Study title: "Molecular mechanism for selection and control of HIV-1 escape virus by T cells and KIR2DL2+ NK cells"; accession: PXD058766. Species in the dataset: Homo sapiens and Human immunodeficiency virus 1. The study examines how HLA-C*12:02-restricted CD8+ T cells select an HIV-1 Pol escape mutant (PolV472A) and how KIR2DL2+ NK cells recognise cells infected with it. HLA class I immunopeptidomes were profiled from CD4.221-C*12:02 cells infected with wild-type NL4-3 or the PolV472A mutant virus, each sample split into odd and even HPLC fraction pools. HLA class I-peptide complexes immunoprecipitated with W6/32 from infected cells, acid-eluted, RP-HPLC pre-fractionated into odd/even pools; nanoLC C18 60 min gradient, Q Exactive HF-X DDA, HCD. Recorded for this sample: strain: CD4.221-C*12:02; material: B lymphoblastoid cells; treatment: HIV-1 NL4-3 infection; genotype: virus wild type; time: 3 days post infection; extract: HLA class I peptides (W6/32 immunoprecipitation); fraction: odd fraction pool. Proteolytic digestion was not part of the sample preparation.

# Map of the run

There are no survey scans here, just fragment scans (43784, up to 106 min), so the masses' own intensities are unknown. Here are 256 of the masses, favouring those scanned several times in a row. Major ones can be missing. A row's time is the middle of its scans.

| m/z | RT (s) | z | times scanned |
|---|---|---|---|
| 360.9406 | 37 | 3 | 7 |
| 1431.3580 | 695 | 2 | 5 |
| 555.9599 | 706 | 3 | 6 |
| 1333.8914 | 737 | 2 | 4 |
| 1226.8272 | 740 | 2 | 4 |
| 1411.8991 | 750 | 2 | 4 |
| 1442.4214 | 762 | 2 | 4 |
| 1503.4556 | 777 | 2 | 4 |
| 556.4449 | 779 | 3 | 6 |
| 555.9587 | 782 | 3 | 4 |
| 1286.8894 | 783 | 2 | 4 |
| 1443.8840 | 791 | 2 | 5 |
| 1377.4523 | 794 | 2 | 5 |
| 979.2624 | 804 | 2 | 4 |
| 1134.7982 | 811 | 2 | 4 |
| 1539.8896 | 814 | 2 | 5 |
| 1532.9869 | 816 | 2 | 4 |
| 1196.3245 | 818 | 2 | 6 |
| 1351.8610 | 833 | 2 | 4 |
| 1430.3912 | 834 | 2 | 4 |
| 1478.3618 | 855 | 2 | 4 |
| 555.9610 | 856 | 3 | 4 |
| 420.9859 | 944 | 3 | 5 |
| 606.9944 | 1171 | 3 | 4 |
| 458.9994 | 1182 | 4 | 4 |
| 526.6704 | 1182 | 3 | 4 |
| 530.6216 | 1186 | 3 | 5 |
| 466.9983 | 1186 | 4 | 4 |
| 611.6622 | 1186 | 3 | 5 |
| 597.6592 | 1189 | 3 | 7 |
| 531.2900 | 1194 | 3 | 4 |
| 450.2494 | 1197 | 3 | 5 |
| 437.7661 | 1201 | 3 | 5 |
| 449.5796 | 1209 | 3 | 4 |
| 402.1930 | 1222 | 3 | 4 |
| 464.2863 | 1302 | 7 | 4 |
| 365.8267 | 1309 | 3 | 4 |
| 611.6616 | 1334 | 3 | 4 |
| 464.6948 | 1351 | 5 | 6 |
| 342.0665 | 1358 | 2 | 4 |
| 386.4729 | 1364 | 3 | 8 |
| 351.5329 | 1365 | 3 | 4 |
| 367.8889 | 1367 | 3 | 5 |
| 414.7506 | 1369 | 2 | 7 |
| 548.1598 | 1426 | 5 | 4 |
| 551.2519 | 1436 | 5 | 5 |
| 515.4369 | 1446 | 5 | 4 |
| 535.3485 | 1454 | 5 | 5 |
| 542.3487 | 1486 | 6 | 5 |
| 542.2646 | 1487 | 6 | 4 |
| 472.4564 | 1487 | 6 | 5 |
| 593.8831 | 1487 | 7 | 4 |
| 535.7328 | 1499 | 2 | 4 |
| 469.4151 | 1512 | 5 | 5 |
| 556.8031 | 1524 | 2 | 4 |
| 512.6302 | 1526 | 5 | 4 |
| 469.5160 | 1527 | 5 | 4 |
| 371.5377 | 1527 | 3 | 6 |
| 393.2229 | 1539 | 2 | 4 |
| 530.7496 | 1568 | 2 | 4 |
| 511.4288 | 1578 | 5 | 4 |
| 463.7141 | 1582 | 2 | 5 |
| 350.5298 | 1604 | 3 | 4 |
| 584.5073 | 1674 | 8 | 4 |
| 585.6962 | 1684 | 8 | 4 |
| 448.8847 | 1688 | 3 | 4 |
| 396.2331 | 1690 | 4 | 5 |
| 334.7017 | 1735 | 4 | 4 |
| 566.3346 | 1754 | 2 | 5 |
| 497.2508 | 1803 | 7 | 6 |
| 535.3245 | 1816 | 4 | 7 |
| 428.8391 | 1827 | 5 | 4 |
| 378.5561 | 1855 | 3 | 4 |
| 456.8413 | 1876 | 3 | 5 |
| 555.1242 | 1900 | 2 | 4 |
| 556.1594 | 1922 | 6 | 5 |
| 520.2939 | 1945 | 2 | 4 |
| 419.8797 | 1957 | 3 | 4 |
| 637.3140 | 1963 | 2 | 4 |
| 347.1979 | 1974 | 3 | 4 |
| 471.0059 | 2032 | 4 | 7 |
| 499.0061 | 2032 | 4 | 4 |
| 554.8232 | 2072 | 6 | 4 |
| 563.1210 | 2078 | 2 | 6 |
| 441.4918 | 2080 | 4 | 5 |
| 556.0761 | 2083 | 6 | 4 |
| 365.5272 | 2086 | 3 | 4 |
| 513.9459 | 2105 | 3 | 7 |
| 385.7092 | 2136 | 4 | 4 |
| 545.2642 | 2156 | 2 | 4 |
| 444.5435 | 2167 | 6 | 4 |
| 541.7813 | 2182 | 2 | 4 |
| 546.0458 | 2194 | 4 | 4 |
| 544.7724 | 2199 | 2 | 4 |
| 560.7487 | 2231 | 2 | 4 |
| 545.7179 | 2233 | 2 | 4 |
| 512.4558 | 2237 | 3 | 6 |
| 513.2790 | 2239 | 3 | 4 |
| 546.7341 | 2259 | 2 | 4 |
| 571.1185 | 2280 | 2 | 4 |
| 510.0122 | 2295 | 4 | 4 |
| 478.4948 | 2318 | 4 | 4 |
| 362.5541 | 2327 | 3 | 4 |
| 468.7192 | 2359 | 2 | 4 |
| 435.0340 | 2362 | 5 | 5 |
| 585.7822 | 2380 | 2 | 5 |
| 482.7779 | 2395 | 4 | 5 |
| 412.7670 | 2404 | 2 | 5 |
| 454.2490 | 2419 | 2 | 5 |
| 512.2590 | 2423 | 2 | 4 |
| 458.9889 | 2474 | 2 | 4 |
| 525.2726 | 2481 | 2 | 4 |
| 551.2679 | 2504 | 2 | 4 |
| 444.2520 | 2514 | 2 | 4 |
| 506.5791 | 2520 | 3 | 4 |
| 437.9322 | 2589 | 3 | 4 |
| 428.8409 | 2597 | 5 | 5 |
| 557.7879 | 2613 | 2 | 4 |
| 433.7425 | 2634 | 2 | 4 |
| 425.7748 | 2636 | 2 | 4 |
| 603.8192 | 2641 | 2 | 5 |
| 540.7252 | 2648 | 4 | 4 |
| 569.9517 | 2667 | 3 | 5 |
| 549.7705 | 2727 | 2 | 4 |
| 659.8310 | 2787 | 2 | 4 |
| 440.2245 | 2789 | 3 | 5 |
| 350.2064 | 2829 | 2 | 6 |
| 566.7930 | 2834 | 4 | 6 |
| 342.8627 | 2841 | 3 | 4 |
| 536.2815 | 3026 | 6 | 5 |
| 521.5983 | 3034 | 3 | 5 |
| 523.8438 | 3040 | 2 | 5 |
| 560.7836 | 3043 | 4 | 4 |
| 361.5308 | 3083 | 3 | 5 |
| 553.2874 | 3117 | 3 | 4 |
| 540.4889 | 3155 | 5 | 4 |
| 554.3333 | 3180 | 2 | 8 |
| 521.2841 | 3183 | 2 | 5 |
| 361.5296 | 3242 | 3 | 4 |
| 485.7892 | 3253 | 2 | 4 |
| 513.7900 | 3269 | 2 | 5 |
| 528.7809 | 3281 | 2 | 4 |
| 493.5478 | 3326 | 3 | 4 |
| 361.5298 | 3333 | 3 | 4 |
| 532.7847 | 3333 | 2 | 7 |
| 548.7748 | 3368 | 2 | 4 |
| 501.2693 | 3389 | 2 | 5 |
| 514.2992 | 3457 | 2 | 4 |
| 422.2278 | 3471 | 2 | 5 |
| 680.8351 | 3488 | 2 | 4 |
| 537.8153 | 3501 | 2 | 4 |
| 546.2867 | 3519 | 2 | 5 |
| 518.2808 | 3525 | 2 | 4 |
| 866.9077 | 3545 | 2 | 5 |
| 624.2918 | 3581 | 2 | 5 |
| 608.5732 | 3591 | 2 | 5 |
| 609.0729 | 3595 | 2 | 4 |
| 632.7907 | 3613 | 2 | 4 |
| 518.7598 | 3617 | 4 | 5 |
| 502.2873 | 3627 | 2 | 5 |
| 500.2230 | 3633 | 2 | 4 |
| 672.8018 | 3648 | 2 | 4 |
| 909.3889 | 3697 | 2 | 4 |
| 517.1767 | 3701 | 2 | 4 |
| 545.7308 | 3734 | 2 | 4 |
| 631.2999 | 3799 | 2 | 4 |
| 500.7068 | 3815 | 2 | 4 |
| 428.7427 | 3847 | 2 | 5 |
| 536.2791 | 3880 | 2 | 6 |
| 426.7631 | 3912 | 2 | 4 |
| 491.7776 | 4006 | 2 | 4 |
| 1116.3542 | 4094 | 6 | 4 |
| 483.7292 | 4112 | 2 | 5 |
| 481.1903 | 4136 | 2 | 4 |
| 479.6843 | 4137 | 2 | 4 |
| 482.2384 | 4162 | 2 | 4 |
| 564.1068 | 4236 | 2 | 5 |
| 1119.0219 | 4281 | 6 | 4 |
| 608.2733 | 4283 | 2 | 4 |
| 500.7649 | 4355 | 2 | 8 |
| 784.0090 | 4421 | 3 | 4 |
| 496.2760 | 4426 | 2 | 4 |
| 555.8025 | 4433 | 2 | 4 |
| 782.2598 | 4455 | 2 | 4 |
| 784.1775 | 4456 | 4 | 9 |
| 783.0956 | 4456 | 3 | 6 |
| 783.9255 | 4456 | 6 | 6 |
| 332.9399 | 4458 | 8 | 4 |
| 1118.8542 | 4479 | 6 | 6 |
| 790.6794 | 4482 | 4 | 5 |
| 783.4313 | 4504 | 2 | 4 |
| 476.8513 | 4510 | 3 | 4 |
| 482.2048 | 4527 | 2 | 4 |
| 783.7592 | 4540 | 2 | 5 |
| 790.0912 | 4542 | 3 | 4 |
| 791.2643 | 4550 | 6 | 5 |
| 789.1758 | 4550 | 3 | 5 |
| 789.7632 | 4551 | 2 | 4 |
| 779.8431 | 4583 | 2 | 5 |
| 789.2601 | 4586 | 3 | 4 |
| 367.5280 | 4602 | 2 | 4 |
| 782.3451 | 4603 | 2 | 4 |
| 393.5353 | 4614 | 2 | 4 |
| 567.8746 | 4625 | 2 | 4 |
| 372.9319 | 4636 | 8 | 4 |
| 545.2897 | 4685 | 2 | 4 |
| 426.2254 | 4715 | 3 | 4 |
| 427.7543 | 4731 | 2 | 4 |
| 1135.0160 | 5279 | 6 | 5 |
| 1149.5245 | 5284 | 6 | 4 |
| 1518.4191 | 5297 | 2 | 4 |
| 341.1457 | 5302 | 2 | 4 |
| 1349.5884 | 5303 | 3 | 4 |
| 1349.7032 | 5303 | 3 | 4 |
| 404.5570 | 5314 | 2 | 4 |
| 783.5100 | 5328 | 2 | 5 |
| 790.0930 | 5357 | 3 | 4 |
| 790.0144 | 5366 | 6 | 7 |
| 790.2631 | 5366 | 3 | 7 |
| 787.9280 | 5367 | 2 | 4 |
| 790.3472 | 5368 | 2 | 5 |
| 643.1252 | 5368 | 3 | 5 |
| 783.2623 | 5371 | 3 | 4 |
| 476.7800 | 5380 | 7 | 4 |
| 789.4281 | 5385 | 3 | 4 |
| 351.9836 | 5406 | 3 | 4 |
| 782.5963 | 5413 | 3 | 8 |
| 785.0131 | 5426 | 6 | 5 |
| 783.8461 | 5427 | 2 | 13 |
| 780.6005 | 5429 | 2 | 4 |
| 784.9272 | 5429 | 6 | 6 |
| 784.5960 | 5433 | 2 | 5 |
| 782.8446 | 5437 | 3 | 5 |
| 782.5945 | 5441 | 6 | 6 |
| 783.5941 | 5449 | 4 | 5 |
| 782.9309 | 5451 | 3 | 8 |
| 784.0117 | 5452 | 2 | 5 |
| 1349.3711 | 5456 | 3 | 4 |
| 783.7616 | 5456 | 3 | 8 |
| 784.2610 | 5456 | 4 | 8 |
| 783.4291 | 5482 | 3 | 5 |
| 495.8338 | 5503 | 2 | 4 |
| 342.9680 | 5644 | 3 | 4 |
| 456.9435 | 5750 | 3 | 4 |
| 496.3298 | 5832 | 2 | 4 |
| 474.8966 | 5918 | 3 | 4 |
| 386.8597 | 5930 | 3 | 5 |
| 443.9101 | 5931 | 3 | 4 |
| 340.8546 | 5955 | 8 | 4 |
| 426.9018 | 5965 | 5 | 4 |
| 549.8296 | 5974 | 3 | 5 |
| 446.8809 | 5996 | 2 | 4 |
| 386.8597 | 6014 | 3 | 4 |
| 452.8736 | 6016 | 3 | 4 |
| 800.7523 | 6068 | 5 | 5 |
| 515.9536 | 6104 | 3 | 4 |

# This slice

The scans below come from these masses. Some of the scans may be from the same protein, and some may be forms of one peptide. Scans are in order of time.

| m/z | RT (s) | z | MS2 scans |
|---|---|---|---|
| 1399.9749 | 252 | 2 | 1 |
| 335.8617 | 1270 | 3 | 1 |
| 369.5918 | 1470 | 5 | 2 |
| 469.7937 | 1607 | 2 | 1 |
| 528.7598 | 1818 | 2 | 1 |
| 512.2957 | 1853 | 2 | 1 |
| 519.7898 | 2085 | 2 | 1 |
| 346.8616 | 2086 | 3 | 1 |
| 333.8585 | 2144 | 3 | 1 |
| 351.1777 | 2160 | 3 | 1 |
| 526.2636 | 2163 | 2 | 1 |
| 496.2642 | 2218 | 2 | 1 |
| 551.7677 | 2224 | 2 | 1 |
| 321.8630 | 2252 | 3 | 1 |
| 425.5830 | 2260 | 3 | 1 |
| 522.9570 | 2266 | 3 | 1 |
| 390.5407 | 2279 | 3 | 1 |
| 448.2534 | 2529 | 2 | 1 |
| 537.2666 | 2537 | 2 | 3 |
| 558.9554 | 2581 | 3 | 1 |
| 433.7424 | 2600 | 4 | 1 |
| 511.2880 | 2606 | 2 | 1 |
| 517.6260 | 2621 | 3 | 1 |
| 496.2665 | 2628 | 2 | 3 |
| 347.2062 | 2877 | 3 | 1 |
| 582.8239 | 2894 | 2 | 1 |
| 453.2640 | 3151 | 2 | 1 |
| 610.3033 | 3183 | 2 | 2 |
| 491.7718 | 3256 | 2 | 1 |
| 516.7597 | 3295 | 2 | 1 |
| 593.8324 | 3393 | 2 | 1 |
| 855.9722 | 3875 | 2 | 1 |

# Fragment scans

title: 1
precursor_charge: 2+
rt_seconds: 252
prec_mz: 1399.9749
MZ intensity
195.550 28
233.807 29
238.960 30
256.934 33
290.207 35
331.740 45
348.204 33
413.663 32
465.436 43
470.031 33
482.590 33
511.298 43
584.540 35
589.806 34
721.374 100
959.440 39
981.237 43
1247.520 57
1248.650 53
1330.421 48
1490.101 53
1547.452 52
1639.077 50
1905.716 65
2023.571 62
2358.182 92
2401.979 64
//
Top candidate: not identified

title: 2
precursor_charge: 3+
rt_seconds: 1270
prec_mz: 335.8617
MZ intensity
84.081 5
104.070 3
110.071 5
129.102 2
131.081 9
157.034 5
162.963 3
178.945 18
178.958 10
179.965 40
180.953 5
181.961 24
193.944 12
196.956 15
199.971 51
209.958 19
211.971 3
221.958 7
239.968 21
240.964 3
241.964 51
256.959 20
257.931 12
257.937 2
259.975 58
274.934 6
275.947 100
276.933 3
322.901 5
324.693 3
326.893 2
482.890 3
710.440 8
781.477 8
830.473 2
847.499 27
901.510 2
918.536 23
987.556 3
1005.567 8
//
Top candidate: SAGRPKRPH
P(correct): 0.90
Protein: Major vault protein (MVP, Q14764)
Peak labels: 84.081 (imm. K-17), 110.071 (imm. H), 131.081 (a2), 830.473 (y7-17), 847.499 (y7), 901.510 (y8-17), 918.536 (y8), 1005.567 (precursor)

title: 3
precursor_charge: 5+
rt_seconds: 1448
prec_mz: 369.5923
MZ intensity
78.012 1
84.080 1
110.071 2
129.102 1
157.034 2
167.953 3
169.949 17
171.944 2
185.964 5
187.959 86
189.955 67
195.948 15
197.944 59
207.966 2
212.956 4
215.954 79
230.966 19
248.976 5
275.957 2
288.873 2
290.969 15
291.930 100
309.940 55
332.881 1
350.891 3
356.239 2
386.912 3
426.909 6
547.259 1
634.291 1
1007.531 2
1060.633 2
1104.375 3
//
Top candidate: RYLQHHHFHQERR
P(correct): 0.60
Alternatives: anything else, 0.40
Protein: GRB2-related adapter protein 2 (GRAP2, O75791), if the peptide is right
Peak labels: 110.071 (imm. H)

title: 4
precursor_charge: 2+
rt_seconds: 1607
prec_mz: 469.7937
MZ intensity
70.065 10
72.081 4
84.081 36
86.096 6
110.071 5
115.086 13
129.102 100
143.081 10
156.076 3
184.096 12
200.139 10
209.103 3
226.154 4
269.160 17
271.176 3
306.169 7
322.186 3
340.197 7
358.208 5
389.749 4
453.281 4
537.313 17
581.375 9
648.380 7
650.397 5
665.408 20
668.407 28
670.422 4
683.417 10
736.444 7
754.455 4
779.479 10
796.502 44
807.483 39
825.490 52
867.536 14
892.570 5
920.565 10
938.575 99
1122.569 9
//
Top candidate: AAKSKIAHL
P(correct): 0.99
Protein: Nucleoprotein TPR (TPR, P12270)
Peak labels: 84.081 (imm. K-17), 86.096 (imm. L/I), 110.071 (imm. H), 115.086 (a2), 143.081 (b2), 269.160 (y2), 271.176 (b3), 322.186 (y3-18), 340.197 (y3), 358.208 (b4), 389.749 (y7-18(2+)), 453.281 (y4), 581.375 (y5), 650.397 (y6-18), 668.407 (y6), 670.422 (b7), 779.479 (y7-17), 796.502 (y7), 807.483 (b8), 867.536 (y8), 938.575 (precursor)

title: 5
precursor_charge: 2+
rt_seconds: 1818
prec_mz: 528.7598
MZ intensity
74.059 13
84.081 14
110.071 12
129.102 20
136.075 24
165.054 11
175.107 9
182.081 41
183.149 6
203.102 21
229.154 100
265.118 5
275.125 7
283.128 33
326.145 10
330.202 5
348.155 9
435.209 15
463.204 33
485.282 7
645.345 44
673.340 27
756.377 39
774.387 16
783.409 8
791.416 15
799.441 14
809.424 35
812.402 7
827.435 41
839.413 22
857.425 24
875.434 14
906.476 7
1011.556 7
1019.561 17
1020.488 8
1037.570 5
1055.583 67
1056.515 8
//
Top candidate: STHHPITTY
P(correct): 0.99
Protein: Trans-acting T-cell-specific transcription factor GATA-3 (GATA3, P23771)
Peak labels: 74.059 (imm. T), 110.071 (imm. H), 136.075 (imm. Y), 182.081 (y1), 265.118 (y2-18), 283.128 (y2), 326.145 (b3), 435.209 (a4), 463.204 (b4), 645.345 (a6), 673.340 (b6), 756.377 (b7-18), 774.387 (b7), 857.425 (b8-18), 875.434 (b8), 1056.515 (precursor)

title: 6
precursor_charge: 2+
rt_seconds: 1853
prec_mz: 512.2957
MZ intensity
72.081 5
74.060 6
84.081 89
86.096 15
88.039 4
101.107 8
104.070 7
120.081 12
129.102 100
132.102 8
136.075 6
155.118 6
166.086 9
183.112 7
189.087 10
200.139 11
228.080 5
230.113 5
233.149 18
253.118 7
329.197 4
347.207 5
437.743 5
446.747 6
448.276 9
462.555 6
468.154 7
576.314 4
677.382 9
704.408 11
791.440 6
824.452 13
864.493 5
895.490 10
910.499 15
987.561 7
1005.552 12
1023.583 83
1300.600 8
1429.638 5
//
Top candidate: KAFTQKSTL
P(correct): 0.99
Protein: Zinc finger protein 175 (ZNF175, Q9Y473) (or a close relative)
Peak labels: 74.060 (imm. T), 84.081 (imm. K-17), 86.096 (imm. L/I), 101.107 (a1), 120.081 (imm. F), 132.102 (y1), 183.112 (b2-17), 200.139 (b2), 233.149 (y2), 329.197 (b3-18), 347.207 (b3), 437.743 (b8-18(2+)), 446.747 (b8(2+)), 448.276 (y4), 576.314 (b5), 677.382 (y6), 704.408 (b6), 791.440 (b7), 824.452 (y7), 895.490 (y8), 1023.583 (precursor)

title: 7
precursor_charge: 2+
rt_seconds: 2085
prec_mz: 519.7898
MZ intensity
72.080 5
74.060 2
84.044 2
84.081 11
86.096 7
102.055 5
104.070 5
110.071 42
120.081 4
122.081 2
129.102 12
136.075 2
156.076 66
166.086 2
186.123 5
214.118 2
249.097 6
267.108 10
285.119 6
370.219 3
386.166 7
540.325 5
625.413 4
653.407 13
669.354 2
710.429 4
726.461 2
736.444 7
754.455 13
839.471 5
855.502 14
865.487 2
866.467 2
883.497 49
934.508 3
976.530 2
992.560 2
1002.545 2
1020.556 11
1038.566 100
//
Top candidate: NVRVAITEH
P(correct): 0.99
Protein: Abnormal spindle-like microcephaly-associated protein (ASPM, Q8IZT6)
Peak labels: 72.080 (imm. V), 74.060 (imm. T), 84.044 (imm. E-18), 86.096 (imm. L/I), 102.055 (imm. E), 110.071 (imm. H), 156.076 (y1), 186.123 (a2), 214.118 (b2), 267.108 (y2-18), 285.119 (y2), 370.219 (b3), 386.166 (y3), 540.325 (b5), 625.413 (a6), 653.407 (b6), 669.354 (y6), 726.461 (a7), 736.444 (b7-18), 754.455 (b7), 855.502 (a8), 865.487 (b8-18), 866.467 (b8-17), 883.497 (b8), 1038.566 (precursor)

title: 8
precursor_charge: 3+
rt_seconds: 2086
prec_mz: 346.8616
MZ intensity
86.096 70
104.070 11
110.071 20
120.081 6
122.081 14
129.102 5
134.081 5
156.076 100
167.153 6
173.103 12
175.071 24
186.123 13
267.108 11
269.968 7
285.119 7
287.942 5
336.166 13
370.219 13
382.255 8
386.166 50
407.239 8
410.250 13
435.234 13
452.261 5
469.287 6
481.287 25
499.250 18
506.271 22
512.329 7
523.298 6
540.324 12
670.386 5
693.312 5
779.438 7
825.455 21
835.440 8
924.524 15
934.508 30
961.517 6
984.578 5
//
The same neutral mass as scan 7, at another charge and at about the same time. Recurring here: scan 7's b3, b5, y1, y2 and y3.
Top candidate: NVRVAITEH
P(correct): 0.99
Protein: Abnormal spindle-like microcephaly-associated protein (ASPM, Q8IZT6)
Peak labels: 86.096 (imm. L/I), 110.071 (imm. H), 156.076 (y1), 186.123 (a2), 267.108 (y2-18), 285.119 (y2), 370.219 (b3), 386.166 (y3), 452.261 (b4-17), 469.287 (b4), 499.250 (y4), 512.329 (a5), 523.298 (b5-17), 540.324 (b5), 825.455 (y7), 924.524 (y8)

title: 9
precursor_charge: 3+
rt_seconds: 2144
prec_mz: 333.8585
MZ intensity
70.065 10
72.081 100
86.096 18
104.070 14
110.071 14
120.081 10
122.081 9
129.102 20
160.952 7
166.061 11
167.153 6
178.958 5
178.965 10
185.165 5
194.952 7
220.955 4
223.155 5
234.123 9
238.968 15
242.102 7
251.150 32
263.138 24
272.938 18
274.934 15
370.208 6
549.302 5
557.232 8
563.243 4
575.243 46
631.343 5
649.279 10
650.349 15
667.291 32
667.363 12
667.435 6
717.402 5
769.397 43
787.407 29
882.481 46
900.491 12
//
Top candidate: VIHTGTKPF
P(correct): 0.99
Protein: Zinc finger protein 160 (ZNF160, Q9HCG1)
Peak labels: 70.065 (imm. P), 72.081 (imm. V), 86.096 (imm. L/I), 110.071 (imm. H), 120.081 (imm. F), 185.165 (a2), 223.155 (internal IH-28), 251.150 (internal IH), 263.138 (y2), 549.302 (y5), 650.349 (y6), 769.397 (y7-18), 787.407 (y7), 882.481 (y8-18), 900.491 (y8)

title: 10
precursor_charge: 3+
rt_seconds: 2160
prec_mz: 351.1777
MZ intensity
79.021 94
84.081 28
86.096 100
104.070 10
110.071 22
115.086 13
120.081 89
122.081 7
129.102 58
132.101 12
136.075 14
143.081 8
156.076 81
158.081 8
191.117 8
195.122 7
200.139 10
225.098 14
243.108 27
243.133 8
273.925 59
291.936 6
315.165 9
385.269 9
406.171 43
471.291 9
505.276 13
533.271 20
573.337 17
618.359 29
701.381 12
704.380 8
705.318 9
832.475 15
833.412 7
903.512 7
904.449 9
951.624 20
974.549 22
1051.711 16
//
Top candidate: FAKDAIYSH
P(correct): 0.99
Protein: Zinc finger CCCH-type antiviral protein 1 (ZC3HAV1, Q7Z2W4)
Peak labels: 84.081 (imm. K-17), 86.096 (imm. L/I), 110.071 (imm. H), 120.081 (imm. F), 136.075 (imm. Y), 156.076 (y1), 191.117 (a2), 200.139 (internal AK), 225.098 (y2-18), 243.108 (y2), 315.165 (b6-17(2+)), 406.171 (y3), 505.276 (a5), 533.271 (b5), 705.318 (y6), 833.412 (y7), 904.449 (y8)

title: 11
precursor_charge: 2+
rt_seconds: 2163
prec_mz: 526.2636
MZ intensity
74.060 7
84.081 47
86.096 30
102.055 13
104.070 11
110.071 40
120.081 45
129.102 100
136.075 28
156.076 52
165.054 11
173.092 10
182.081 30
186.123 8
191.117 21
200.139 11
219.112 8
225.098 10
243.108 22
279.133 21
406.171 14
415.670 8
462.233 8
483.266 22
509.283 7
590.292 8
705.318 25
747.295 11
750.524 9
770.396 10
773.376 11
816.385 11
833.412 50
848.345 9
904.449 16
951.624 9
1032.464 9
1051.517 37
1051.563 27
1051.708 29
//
Same neutral mass as scan 10, at another charge and at about the same time. Recurring here: scan 10's y1, y2, y3, y6, y7 and y8.
Top candidate: FAKDAIYSH
P(correct): 0.99
Protein: Zinc finger CCCH-type antiviral protein 1 (ZC3HAV1, Q7Z2W4)
Peak labels: 84.081 (imm. K-17), 86.096 (imm. L/I), 110.071 (imm. H), 120.081 (imm. F), 136.075 (imm. Y), 156.076 (y1), 191.117 (a2), 200.139 (internal AK), 219.112 (b2), 225.098 (y2-18), 243.108 (y2), 406.171 (y3), 462.233 (b4), 590.292 (y5), 705.318 (y6), 816.385 (y7-17), 833.412 (y7), 904.449 (y8), 1051.517 (precursor)

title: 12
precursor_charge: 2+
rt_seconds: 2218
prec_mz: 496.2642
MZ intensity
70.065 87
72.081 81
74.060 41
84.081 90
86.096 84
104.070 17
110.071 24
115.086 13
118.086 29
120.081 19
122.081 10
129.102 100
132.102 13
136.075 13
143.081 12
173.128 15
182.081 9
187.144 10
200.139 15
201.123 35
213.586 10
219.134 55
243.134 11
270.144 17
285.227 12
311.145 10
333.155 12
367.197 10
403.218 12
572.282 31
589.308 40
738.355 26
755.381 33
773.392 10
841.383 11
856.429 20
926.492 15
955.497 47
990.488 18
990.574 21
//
Top candidate: KAFQNPSTV
P(correct): 0.95
Protein: Kinesin-like protein KIF18A (KIF18A, Q8NI77)
Peak labels: 70.065 (imm. P), 72.081 (imm. V), 74.060 (imm. T), 84.081 (imm. K-17), 118.086 (y1), 120.081 (imm. F), 200.139 (b2), 201.123 (y2-18), 219.134 (y2), 403.218 (y4), 572.282 (b5-17), 589.308 (b5), 755.381 (b7-18), 773.392 (b7), 856.429 (b8-18)

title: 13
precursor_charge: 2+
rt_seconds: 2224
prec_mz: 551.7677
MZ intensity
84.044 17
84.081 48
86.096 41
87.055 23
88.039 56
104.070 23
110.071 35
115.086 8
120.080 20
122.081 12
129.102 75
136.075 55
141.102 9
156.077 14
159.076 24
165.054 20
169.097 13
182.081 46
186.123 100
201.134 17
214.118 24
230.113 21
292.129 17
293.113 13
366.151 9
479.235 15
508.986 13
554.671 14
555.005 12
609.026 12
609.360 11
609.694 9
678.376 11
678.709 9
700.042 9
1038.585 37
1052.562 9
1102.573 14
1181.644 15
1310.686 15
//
Top candidate: NVNNHITQY
P(correct): 0.90
Protein: Kinesin-like protein KIF18A (KIF18A, Q8NI77)
Peak labels: 84.044 (imm. Q-17), 86.096 (imm. L/I), 87.055 (a1), 110.071 (imm. H), 136.075 (imm. Y), 182.081 (y1), 186.123 (a2), 214.118 (b2), 292.129 (y2-18), 293.113 (y2-17), 366.151 (internal NNH), 479.235 (internal NNHI)

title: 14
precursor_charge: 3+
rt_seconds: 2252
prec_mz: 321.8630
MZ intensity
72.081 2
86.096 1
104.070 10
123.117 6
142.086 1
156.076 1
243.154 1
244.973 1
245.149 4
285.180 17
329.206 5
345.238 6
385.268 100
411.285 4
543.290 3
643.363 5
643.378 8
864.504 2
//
Top candidate: VLRVGPVSH
P(correct): 0.90
Protein: Dolichyl-diphosphooligosaccharide--protein glycosyltransferase 48 kDa subunit (DDOST, P39656)
Peak labels: 72.081 (imm. V), 86.096 (imm. L/I), 156.076 (y1), 864.504 (y8)

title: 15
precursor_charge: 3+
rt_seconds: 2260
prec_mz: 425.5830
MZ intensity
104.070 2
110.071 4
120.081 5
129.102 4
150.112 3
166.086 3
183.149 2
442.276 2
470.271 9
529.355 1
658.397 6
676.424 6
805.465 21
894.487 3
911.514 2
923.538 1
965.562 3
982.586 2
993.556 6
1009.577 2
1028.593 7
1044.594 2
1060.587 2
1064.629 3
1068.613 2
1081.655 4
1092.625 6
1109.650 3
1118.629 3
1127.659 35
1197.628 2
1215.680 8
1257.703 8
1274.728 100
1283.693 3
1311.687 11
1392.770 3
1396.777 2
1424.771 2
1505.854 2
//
Top candidate: RAIEERRVVF
P(correct): 0.99
Protein: Peroxisome proliferator-activated receptor gamma coactivator-related protein 1 (PPRC1, Q5VV67)
Peak labels: 120.081 (imm. F), 166.086 (y1), 442.276 (a4), 470.271 (b4), 676.424 (y5), 805.465 (y6), 894.487 (b7-17), 911.514 (b7), 993.556 (b8-17), 1081.655 (a9), 1092.625 (b9-17), 1109.650 (b9), 1118.629 (y9), 1274.728 (precursor)

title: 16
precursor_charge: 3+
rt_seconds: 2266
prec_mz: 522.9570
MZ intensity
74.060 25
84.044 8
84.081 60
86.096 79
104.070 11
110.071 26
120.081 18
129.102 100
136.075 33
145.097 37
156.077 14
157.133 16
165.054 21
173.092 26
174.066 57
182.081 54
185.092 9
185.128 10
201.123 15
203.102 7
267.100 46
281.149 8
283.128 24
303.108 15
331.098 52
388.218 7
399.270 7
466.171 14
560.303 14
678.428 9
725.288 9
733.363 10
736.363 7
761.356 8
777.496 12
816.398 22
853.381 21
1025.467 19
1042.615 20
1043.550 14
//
Top candidate: LAEVEVKKFKQM(ox)T
P(correct): 0.60
Alternatives: anything else, 0.40
Protein: Major vault protein (MVP, Q14764), if the peptide is right
Peak labels: 74.060 (imm. T), 84.044 (imm. E-18), 84.081 (imm. K-17), 86.096 (imm. L/I), 120.081 (imm. F), 157.133 (a2), 185.128 (b2), 203.102 (y2-64), 267.100 (y2)

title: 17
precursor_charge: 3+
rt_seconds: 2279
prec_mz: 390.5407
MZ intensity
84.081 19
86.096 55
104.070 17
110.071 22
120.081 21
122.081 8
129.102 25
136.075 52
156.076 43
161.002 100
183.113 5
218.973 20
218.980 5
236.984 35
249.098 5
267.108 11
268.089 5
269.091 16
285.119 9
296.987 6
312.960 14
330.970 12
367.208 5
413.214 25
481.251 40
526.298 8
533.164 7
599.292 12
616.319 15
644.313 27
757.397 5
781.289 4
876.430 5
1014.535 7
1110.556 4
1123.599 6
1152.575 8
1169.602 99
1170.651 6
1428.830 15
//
Top candidate: (pyro)-QVRNYIKEH
P(correct): 0.99
Protein: Protein FAM199X (FAM199X, Q6PEV8)
Peak labels: 84.081 (imm. K-17), 86.096 (imm. L/I), 110.071 (imm. H), 136.075 (imm. Y), 156.076 (y1), 183.113 (a2), 267.108 (y2-18), 285.119 (y2), 367.208 (b3), 413.214 (y3), 481.251 (b4), 526.298 (y4), 616.319 (a5), 644.313 (b5), 757.397 (b6), 1014.535 (b8), 1169.602 (precursor)

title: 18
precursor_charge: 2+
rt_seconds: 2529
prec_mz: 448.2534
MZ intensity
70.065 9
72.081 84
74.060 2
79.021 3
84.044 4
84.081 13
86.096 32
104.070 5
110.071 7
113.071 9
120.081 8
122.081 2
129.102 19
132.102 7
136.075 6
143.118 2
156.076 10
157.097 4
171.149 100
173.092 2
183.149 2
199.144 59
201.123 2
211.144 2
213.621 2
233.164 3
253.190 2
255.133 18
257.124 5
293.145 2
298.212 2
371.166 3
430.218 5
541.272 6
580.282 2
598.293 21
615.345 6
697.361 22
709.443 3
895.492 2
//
Top candidate: VVVGGLNTH
P(correct): 0.99
Protein: Large ribosomal subunit protein uL24m (MRPL24, Q96A35)
Peak labels: 72.081 (imm. V), 74.060 (imm. T), 86.096 (imm. L/I), 110.071 (imm. H), 129.102 (internal VG-28), 156.076 (y1), 157.097 (internal VG), 171.149 (a2), 199.144 (b2), 257.124 (y2), 298.212 (b3), 371.166 (y3), 541.272 (y5), 580.282 (y6-18), 598.293 (y6), 697.361 (y7), 895.492 (precursor)

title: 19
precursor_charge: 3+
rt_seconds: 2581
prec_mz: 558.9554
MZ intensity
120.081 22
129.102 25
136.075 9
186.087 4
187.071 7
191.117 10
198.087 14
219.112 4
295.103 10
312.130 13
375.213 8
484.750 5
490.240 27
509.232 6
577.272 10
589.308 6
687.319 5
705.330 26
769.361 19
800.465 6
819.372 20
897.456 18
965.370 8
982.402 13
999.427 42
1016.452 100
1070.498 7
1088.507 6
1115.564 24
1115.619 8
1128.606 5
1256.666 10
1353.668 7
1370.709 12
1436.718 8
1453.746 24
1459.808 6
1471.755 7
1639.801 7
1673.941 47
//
Top candidate: RPLWKHYFQNTQG
P(correct): 0.90
Protein: ADP-ribosylation factor 4 (ARF4, P18085)
Peak labels: 120.081 (imm. F), 136.075 (imm. Y), 186.087 (y2-18), 187.071 (y2-17), 800.465 (b6-18), 1128.606 (b8), 1256.666 (b9), 1353.668 (b10-17), 1370.709 (b10), 1453.746 (b11-18), 1471.755 (b11)

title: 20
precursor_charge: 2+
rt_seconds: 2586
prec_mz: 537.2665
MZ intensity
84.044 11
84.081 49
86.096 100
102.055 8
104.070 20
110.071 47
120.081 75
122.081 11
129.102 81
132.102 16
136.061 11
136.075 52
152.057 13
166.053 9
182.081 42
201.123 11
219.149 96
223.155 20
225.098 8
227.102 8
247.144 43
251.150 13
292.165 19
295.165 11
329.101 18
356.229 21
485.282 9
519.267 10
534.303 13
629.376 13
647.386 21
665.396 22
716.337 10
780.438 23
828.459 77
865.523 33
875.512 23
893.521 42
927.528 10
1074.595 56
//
Top candidate: no confident match
Part of the spectrum fits: FVYKGGKIY/2 at m/z 537.80, with 182.081 (y1), 247.144 (b2), 295.165 (y2), 665.396 (y6), 780.438 (b7), 828.459 (y7), 893.521 (b8), 927.528 (y8)

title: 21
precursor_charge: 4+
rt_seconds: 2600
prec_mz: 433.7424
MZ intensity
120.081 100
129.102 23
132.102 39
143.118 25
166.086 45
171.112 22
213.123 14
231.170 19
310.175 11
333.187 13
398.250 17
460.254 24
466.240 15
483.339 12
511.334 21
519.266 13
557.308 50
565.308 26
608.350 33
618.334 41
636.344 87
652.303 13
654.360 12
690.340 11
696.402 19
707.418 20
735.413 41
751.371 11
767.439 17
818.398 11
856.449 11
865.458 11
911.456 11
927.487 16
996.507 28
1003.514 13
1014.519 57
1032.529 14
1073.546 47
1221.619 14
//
Top candidate: unknown

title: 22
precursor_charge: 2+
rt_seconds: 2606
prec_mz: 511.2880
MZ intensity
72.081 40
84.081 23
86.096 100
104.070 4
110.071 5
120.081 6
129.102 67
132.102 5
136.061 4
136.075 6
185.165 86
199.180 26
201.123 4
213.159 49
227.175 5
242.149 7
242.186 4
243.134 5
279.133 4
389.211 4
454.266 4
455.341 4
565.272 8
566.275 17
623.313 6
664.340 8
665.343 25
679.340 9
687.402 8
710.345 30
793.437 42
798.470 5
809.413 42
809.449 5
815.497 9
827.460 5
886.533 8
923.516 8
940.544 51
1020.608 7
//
Top candidate: VIVSTRSPY
P(correct): 0.99
Protein: Pleiotropic regulator 1 (PLRG1, O43660)
Peak labels: 72.081 (imm. V), 86.096 (imm. L/I), 136.075 (imm. Y), 185.165 (a2), 213.159 (b2), 279.133 (y2), 623.313 (y5), 710.345 (y6), 809.413 (y7)

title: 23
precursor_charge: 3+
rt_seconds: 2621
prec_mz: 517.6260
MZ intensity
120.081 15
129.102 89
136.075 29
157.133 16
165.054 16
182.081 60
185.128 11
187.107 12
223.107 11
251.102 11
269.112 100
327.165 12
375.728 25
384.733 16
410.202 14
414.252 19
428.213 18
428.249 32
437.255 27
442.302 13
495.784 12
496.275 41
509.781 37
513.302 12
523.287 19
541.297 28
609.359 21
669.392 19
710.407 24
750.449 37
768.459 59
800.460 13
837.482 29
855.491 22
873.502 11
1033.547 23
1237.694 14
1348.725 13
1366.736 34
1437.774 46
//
Top candidate: LAEVEVKKFKQMT
P(correct): 0.90
Protein: Major vault protein (MVP, Q14764)
Peak labels: 120.081 (imm. F), 157.133 (a2), 185.128 (b2), 1237.694 (y10), 1348.725 (y11-18), 1366.736 (y11), 1437.774 (y12)

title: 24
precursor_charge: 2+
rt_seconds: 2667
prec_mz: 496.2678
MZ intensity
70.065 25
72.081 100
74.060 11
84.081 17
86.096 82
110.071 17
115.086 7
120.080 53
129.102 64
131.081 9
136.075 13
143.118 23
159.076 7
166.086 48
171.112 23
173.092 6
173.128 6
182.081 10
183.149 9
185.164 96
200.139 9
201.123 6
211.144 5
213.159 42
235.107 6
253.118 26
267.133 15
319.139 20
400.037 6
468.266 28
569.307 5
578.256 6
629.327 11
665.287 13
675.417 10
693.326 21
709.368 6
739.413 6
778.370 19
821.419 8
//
Top candidate: VAKPPVM(ox)SF
P(correct): 0.99
Protein: Zinc finger protein 107 (ZNF107, Q9UII5)
Peak labels: 70.065 (imm. P), 72.081 (imm. V), 84.081 (imm. K-17), 120.080 (imm. F), 143.118 (a2), 166.086 (y1), 171.112 (b2), 235.107 (y2-18), 253.118 (y2), 629.327 (y6-64), 675.417 (b7-64), 693.326 (y6), 739.413 (b7), 821.419 (y7)

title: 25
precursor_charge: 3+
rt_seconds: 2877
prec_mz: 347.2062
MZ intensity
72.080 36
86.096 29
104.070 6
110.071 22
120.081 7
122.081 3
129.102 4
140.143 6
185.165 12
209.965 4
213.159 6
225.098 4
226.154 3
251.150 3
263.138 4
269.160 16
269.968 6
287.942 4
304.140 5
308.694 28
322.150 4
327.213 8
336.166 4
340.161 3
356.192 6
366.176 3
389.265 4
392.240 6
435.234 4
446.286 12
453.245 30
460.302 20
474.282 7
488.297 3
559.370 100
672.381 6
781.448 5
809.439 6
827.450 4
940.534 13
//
Top candidate: VARFIPSHL
P(correct): 0.99
Protein: DDB1- and CUL4-associated factor 6 (DCAF6, Q58WW2)
Peak labels: 72.080 (imm. V), 86.096 (imm. L/I), 110.071 (imm. H), 120.081 (imm. F), 251.150 (y2-18), 269.160 (y2), 304.140 (internal PSH-18), 322.150 (internal PSH), 327.213 (b3), 356.192 (y3), 435.234 (y4-18), 446.286 (a4), 453.245 (y4), 474.282 (b4), 488.297 (internal ARFI), 940.534 (y8)

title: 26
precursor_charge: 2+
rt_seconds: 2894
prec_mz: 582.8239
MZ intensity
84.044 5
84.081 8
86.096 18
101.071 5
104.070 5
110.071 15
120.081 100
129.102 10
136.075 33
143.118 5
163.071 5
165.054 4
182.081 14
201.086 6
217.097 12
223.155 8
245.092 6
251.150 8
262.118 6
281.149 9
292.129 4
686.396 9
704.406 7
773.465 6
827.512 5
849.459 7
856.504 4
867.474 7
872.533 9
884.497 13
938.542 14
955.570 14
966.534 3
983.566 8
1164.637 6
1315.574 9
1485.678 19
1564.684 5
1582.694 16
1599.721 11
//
Top candidate: HIKLTYQVY
P(correct): 0.90
Protein: Adenine DNA glycosylase (MUTYH, Q9UIF7)
Peak labels: 84.044 (imm. Q-17), 84.081 (imm. K-17), 86.096 (imm. L/I), 101.071 (imm. Q), 110.071 (imm. H), 136.075 (imm. Y), 182.081 (y1), 223.155 (a2), 251.150 (b2), 281.149 (y2), 856.504 (a7), 867.474 (b7-17), 884.497 (b7), 955.570 (a8), 966.534 (b8-17), 983.566 (b8), 1164.637 (precursor)

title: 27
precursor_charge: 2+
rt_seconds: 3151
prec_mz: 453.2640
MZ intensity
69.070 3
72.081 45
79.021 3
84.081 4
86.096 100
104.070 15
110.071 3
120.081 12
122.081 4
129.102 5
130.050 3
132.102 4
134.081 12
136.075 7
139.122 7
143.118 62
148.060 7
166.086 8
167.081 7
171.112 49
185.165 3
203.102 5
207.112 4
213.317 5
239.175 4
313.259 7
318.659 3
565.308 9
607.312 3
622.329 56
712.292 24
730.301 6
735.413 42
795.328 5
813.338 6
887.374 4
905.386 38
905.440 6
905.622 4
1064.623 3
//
Top candidate: AVIGGRVSF
P(correct): 0.80
Alternatives: anything else, 0.20
Protein: Exportin-7 (XPO7, Q9UIA9), if the peptide is right
Peak labels: 72.081 (imm. V), 86.096 (imm. L/I), 120.081 (imm. F), 143.118 (a2), 166.086 (y1), 171.112 (b2), 565.308 (y5), 622.329 (y6), 735.413 (y7)

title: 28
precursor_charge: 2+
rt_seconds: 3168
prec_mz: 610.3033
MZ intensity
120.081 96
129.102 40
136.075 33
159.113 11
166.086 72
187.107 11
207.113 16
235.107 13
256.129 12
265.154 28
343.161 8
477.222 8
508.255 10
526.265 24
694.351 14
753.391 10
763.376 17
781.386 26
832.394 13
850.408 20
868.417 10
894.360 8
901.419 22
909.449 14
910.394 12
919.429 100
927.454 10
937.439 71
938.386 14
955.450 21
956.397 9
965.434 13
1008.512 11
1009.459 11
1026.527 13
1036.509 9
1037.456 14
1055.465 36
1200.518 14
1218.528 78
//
Top candidate: FSKYPASSSVF
P(correct): 0.99
Protein: Homeobox protein Hox-B7 (HOXB7, P09629)
Peak labels: 120.081 (imm. F), 136.075 (imm. Y), 159.113 (internal SV-28), 166.086 (y1), 187.107 (internal SV), 207.113 (a2), 235.107 (b2), 256.129 (internal PAS), 265.154 (y2), 343.161 (internal PASS), 508.255 (b4-18), 526.265 (b4), 694.351 (b6), 753.391 (a7), 763.376 (b7-18), 781.386 (b7), 850.408 (b8-18), 868.417 (b8), 927.454 (a9), 937.439 (b9-18), 955.450 (b9), 1036.509 (b10-18)

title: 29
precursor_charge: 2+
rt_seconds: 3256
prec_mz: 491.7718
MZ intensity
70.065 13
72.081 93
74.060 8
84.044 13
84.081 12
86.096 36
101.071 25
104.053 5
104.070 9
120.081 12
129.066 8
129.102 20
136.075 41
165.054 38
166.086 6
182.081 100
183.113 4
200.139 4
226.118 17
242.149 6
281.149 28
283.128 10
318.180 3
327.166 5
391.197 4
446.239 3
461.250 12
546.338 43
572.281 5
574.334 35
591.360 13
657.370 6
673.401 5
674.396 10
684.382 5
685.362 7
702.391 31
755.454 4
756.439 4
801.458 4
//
Top candidate: GAKGFIQVY
P(correct): 0.99
Protein: Glycogen debranching enzyme (AGL, P35573)
Peak labels: 72.081 (imm. V), 84.044 (imm. Q-17), 84.081 (imm. K-17), 86.096 (imm. L/I), 101.071 (a2), 120.081 (imm. F), 129.066 (b2), 136.075 (imm. Y), 182.081 (y1), 200.139 (internal AK), 242.149 (internal IQ), 281.149 (y2), 318.180 (internal GFI), 391.197 (y3-18), 446.239 (internal GFIQ), 461.250 (b5), 546.338 (a6), 574.334 (b6), 674.396 (a7), 684.382 (b7-18), 685.362 (b7-17), 702.391 (b7), 801.458 (b8)

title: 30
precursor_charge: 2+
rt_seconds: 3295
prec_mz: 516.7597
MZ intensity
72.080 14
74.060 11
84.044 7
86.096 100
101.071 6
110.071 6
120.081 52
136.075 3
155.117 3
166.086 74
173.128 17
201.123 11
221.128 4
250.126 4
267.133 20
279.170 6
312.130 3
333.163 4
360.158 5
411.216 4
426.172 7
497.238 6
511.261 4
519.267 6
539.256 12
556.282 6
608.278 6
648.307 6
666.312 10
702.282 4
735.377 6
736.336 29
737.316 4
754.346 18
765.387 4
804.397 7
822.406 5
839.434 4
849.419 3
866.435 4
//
Top candidate: SSHNLQSIF
P(correct): 0.99
Protein: Matrin-3 (MATR3, P43243)
Peak labels: 84.044 (imm. Q-17), 86.096 (imm. L/I), 101.071 (imm. Q), 110.071 (imm. H), 120.081 (imm. F), 166.086 (y1), 173.128 (internal SI-28), 201.123 (internal SI), 279.170 (y2), 312.130 (b3), 426.172 (b4), 511.261 (a5), 539.256 (b5), 736.336 (b7-18), 737.316 (b7-17), 754.346 (b7), 849.419 (b8-18)

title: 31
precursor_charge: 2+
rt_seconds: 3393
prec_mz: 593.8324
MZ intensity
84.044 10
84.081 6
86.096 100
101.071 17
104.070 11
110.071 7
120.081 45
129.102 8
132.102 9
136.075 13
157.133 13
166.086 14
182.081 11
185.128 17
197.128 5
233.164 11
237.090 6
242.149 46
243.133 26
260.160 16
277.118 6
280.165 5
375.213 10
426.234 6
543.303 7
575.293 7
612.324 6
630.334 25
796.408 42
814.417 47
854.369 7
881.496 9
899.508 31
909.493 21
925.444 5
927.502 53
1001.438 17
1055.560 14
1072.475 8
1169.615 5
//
Top candidate: FARPASPSLQL
P(correct): 0.99
Protein: RelA-associated inhibitor (PPP1R13L, Q8WUF5)
Peak labels: 84.044 (imm. Q-17), 86.096 (imm. L/I), 101.071 (imm. Q), 120.081 (imm. F), 132.102 (y1), 242.149 (y2-18), 243.133 (y2-17), 260.160 (y2), 375.213 (b3), 426.234 (internal PSLQ), 543.303 (b5), 612.324 (b6-18), 630.334 (b6), 796.408 (b8-18), 814.417 (b8), 899.508 (a9), 909.493 (b9-18), 927.502 (b9), 1055.560 (b10)

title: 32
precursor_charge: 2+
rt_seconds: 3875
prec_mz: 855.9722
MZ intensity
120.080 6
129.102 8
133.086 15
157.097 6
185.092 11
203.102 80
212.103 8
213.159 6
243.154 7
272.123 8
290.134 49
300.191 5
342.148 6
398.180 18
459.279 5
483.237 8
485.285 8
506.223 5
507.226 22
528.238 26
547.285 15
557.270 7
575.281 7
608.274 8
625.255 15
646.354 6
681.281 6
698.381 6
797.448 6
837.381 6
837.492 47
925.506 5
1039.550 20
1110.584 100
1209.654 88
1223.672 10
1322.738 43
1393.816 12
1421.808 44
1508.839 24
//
Top candidate: ALRDLEVQNAVLVSPS
P(correct): 0.99
Protein: Protein ABHD14A (ABHD14A, Q9BUJ0)
Peak labels: 185.092 (y2-18), 203.102 (y2), 213.159 (internal VL), 272.123 (y3-18), 290.134 (y3), 300.191 (internal LVS), 547.285 (b10-17(2+)), 698.381 (b6), 797.448 (b7), 925.506 (b8), 1039.550 (b9), 1110.584 (b10), 1209.654 (b11), 1322.738 (b12), 1393.816 (a13), 1421.808 (b13), 1508.839 (b14)

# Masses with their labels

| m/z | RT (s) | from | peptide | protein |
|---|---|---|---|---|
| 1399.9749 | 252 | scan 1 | unknown | - |
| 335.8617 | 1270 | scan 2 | SAGRPKRPH | MVP |
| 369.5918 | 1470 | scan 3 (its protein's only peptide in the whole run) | RYLQHHHFHQERR (uncertain) | GRAP2, if the peptide is right (rests on one peptide) |
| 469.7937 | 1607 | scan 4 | AAKSKIAHL | TPR |
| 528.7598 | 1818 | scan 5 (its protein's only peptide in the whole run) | STHHPITTY | GATA3 (rests on one peptide) |
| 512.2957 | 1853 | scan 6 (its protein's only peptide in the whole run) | KAFTQKSTL | ZNF175 (or a close relative) (rests on one peptide) |
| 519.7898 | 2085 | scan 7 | NVRVAITEH | ASPM |
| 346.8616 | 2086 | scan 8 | NVRVAITEH | ASPM |
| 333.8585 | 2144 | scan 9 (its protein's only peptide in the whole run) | VIHTGTKPF | ZNF160 (rests on one peptide) |
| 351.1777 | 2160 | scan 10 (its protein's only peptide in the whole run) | FAKDAIYSH | ZC3HAV1 (rests on one peptide) |
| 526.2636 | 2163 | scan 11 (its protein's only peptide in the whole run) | FAKDAIYSH | ZC3HAV1 (rests on one peptide) |
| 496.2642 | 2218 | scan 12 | KAFQNPSTV | KIF18A |
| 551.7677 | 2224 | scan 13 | NVNNHITQY | KIF18A |
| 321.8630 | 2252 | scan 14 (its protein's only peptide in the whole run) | VLRVGPVSH | DDOST (rests on one peptide) |
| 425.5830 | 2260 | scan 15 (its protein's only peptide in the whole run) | RAIEERRVVF | PPRC1 (rests on one peptide) |
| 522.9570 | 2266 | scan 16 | LAEVEVKKFKQM(ox)T (uncertain) | MVP, if the peptide is right |
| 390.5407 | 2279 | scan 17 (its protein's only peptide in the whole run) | (pyro)-QVRNYIKEH | FAM199X (rests on one peptide) |
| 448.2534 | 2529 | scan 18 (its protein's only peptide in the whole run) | VVVGGLNTH | MRPL24 (rests on one peptide) |
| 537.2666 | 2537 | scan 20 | unknown | - |
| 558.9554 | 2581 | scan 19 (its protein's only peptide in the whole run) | RPLWKHYFQNTQG | ARF4 (rests on one peptide) |
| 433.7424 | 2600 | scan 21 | unknown | - |
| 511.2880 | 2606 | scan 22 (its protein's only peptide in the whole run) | VIVSTRSPY | PLRG1 (rests on one peptide) |
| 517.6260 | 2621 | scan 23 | LAEVEVKKFKQMT | MVP |
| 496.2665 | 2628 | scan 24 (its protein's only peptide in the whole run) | VAKPPVM(ox)SF | ZNF107 (rests on one peptide) |
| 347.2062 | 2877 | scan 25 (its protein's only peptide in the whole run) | VARFIPSHL | DCAF6 (rests on one peptide) |
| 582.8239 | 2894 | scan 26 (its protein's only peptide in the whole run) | HIKLTYQVY | MUTYH (rests on one peptide) |
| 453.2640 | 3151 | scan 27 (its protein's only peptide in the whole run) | AVIGGRVSF (uncertain) | XPO7, if the peptide is right (rests on one peptide) |
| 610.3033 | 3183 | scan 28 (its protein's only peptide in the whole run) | FSKYPASSSVF | HOXB7 (rests on one peptide) |
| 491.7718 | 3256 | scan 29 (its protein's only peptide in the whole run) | GAKGFIQVY | AGL (rests on one peptide) |
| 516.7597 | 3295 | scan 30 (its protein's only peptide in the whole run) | SSHNLQSIF | MATR3 (rests on one peptide) |
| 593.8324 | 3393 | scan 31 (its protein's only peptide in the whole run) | FARPASPSLQL | PPP1R13L (rests on one peptide) |
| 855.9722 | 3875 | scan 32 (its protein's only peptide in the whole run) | ALRDLEVQNAVLVSPS | ABHD14A (rests on one peptide) |

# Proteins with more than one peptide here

- Scans 2 and 23: 2 peptides of Major vault protein (MVP, Q14764). These scans cover residues 501-509 and 787-799 of its 893 residues. Scan 16 may belong here too.
- Scans 12 and 13: 2 peptides of Kinesin-like protein KIF18A (KIF18A, Q8NI77). These scans cover residues 365-373 and 712-720 of its 898 residues.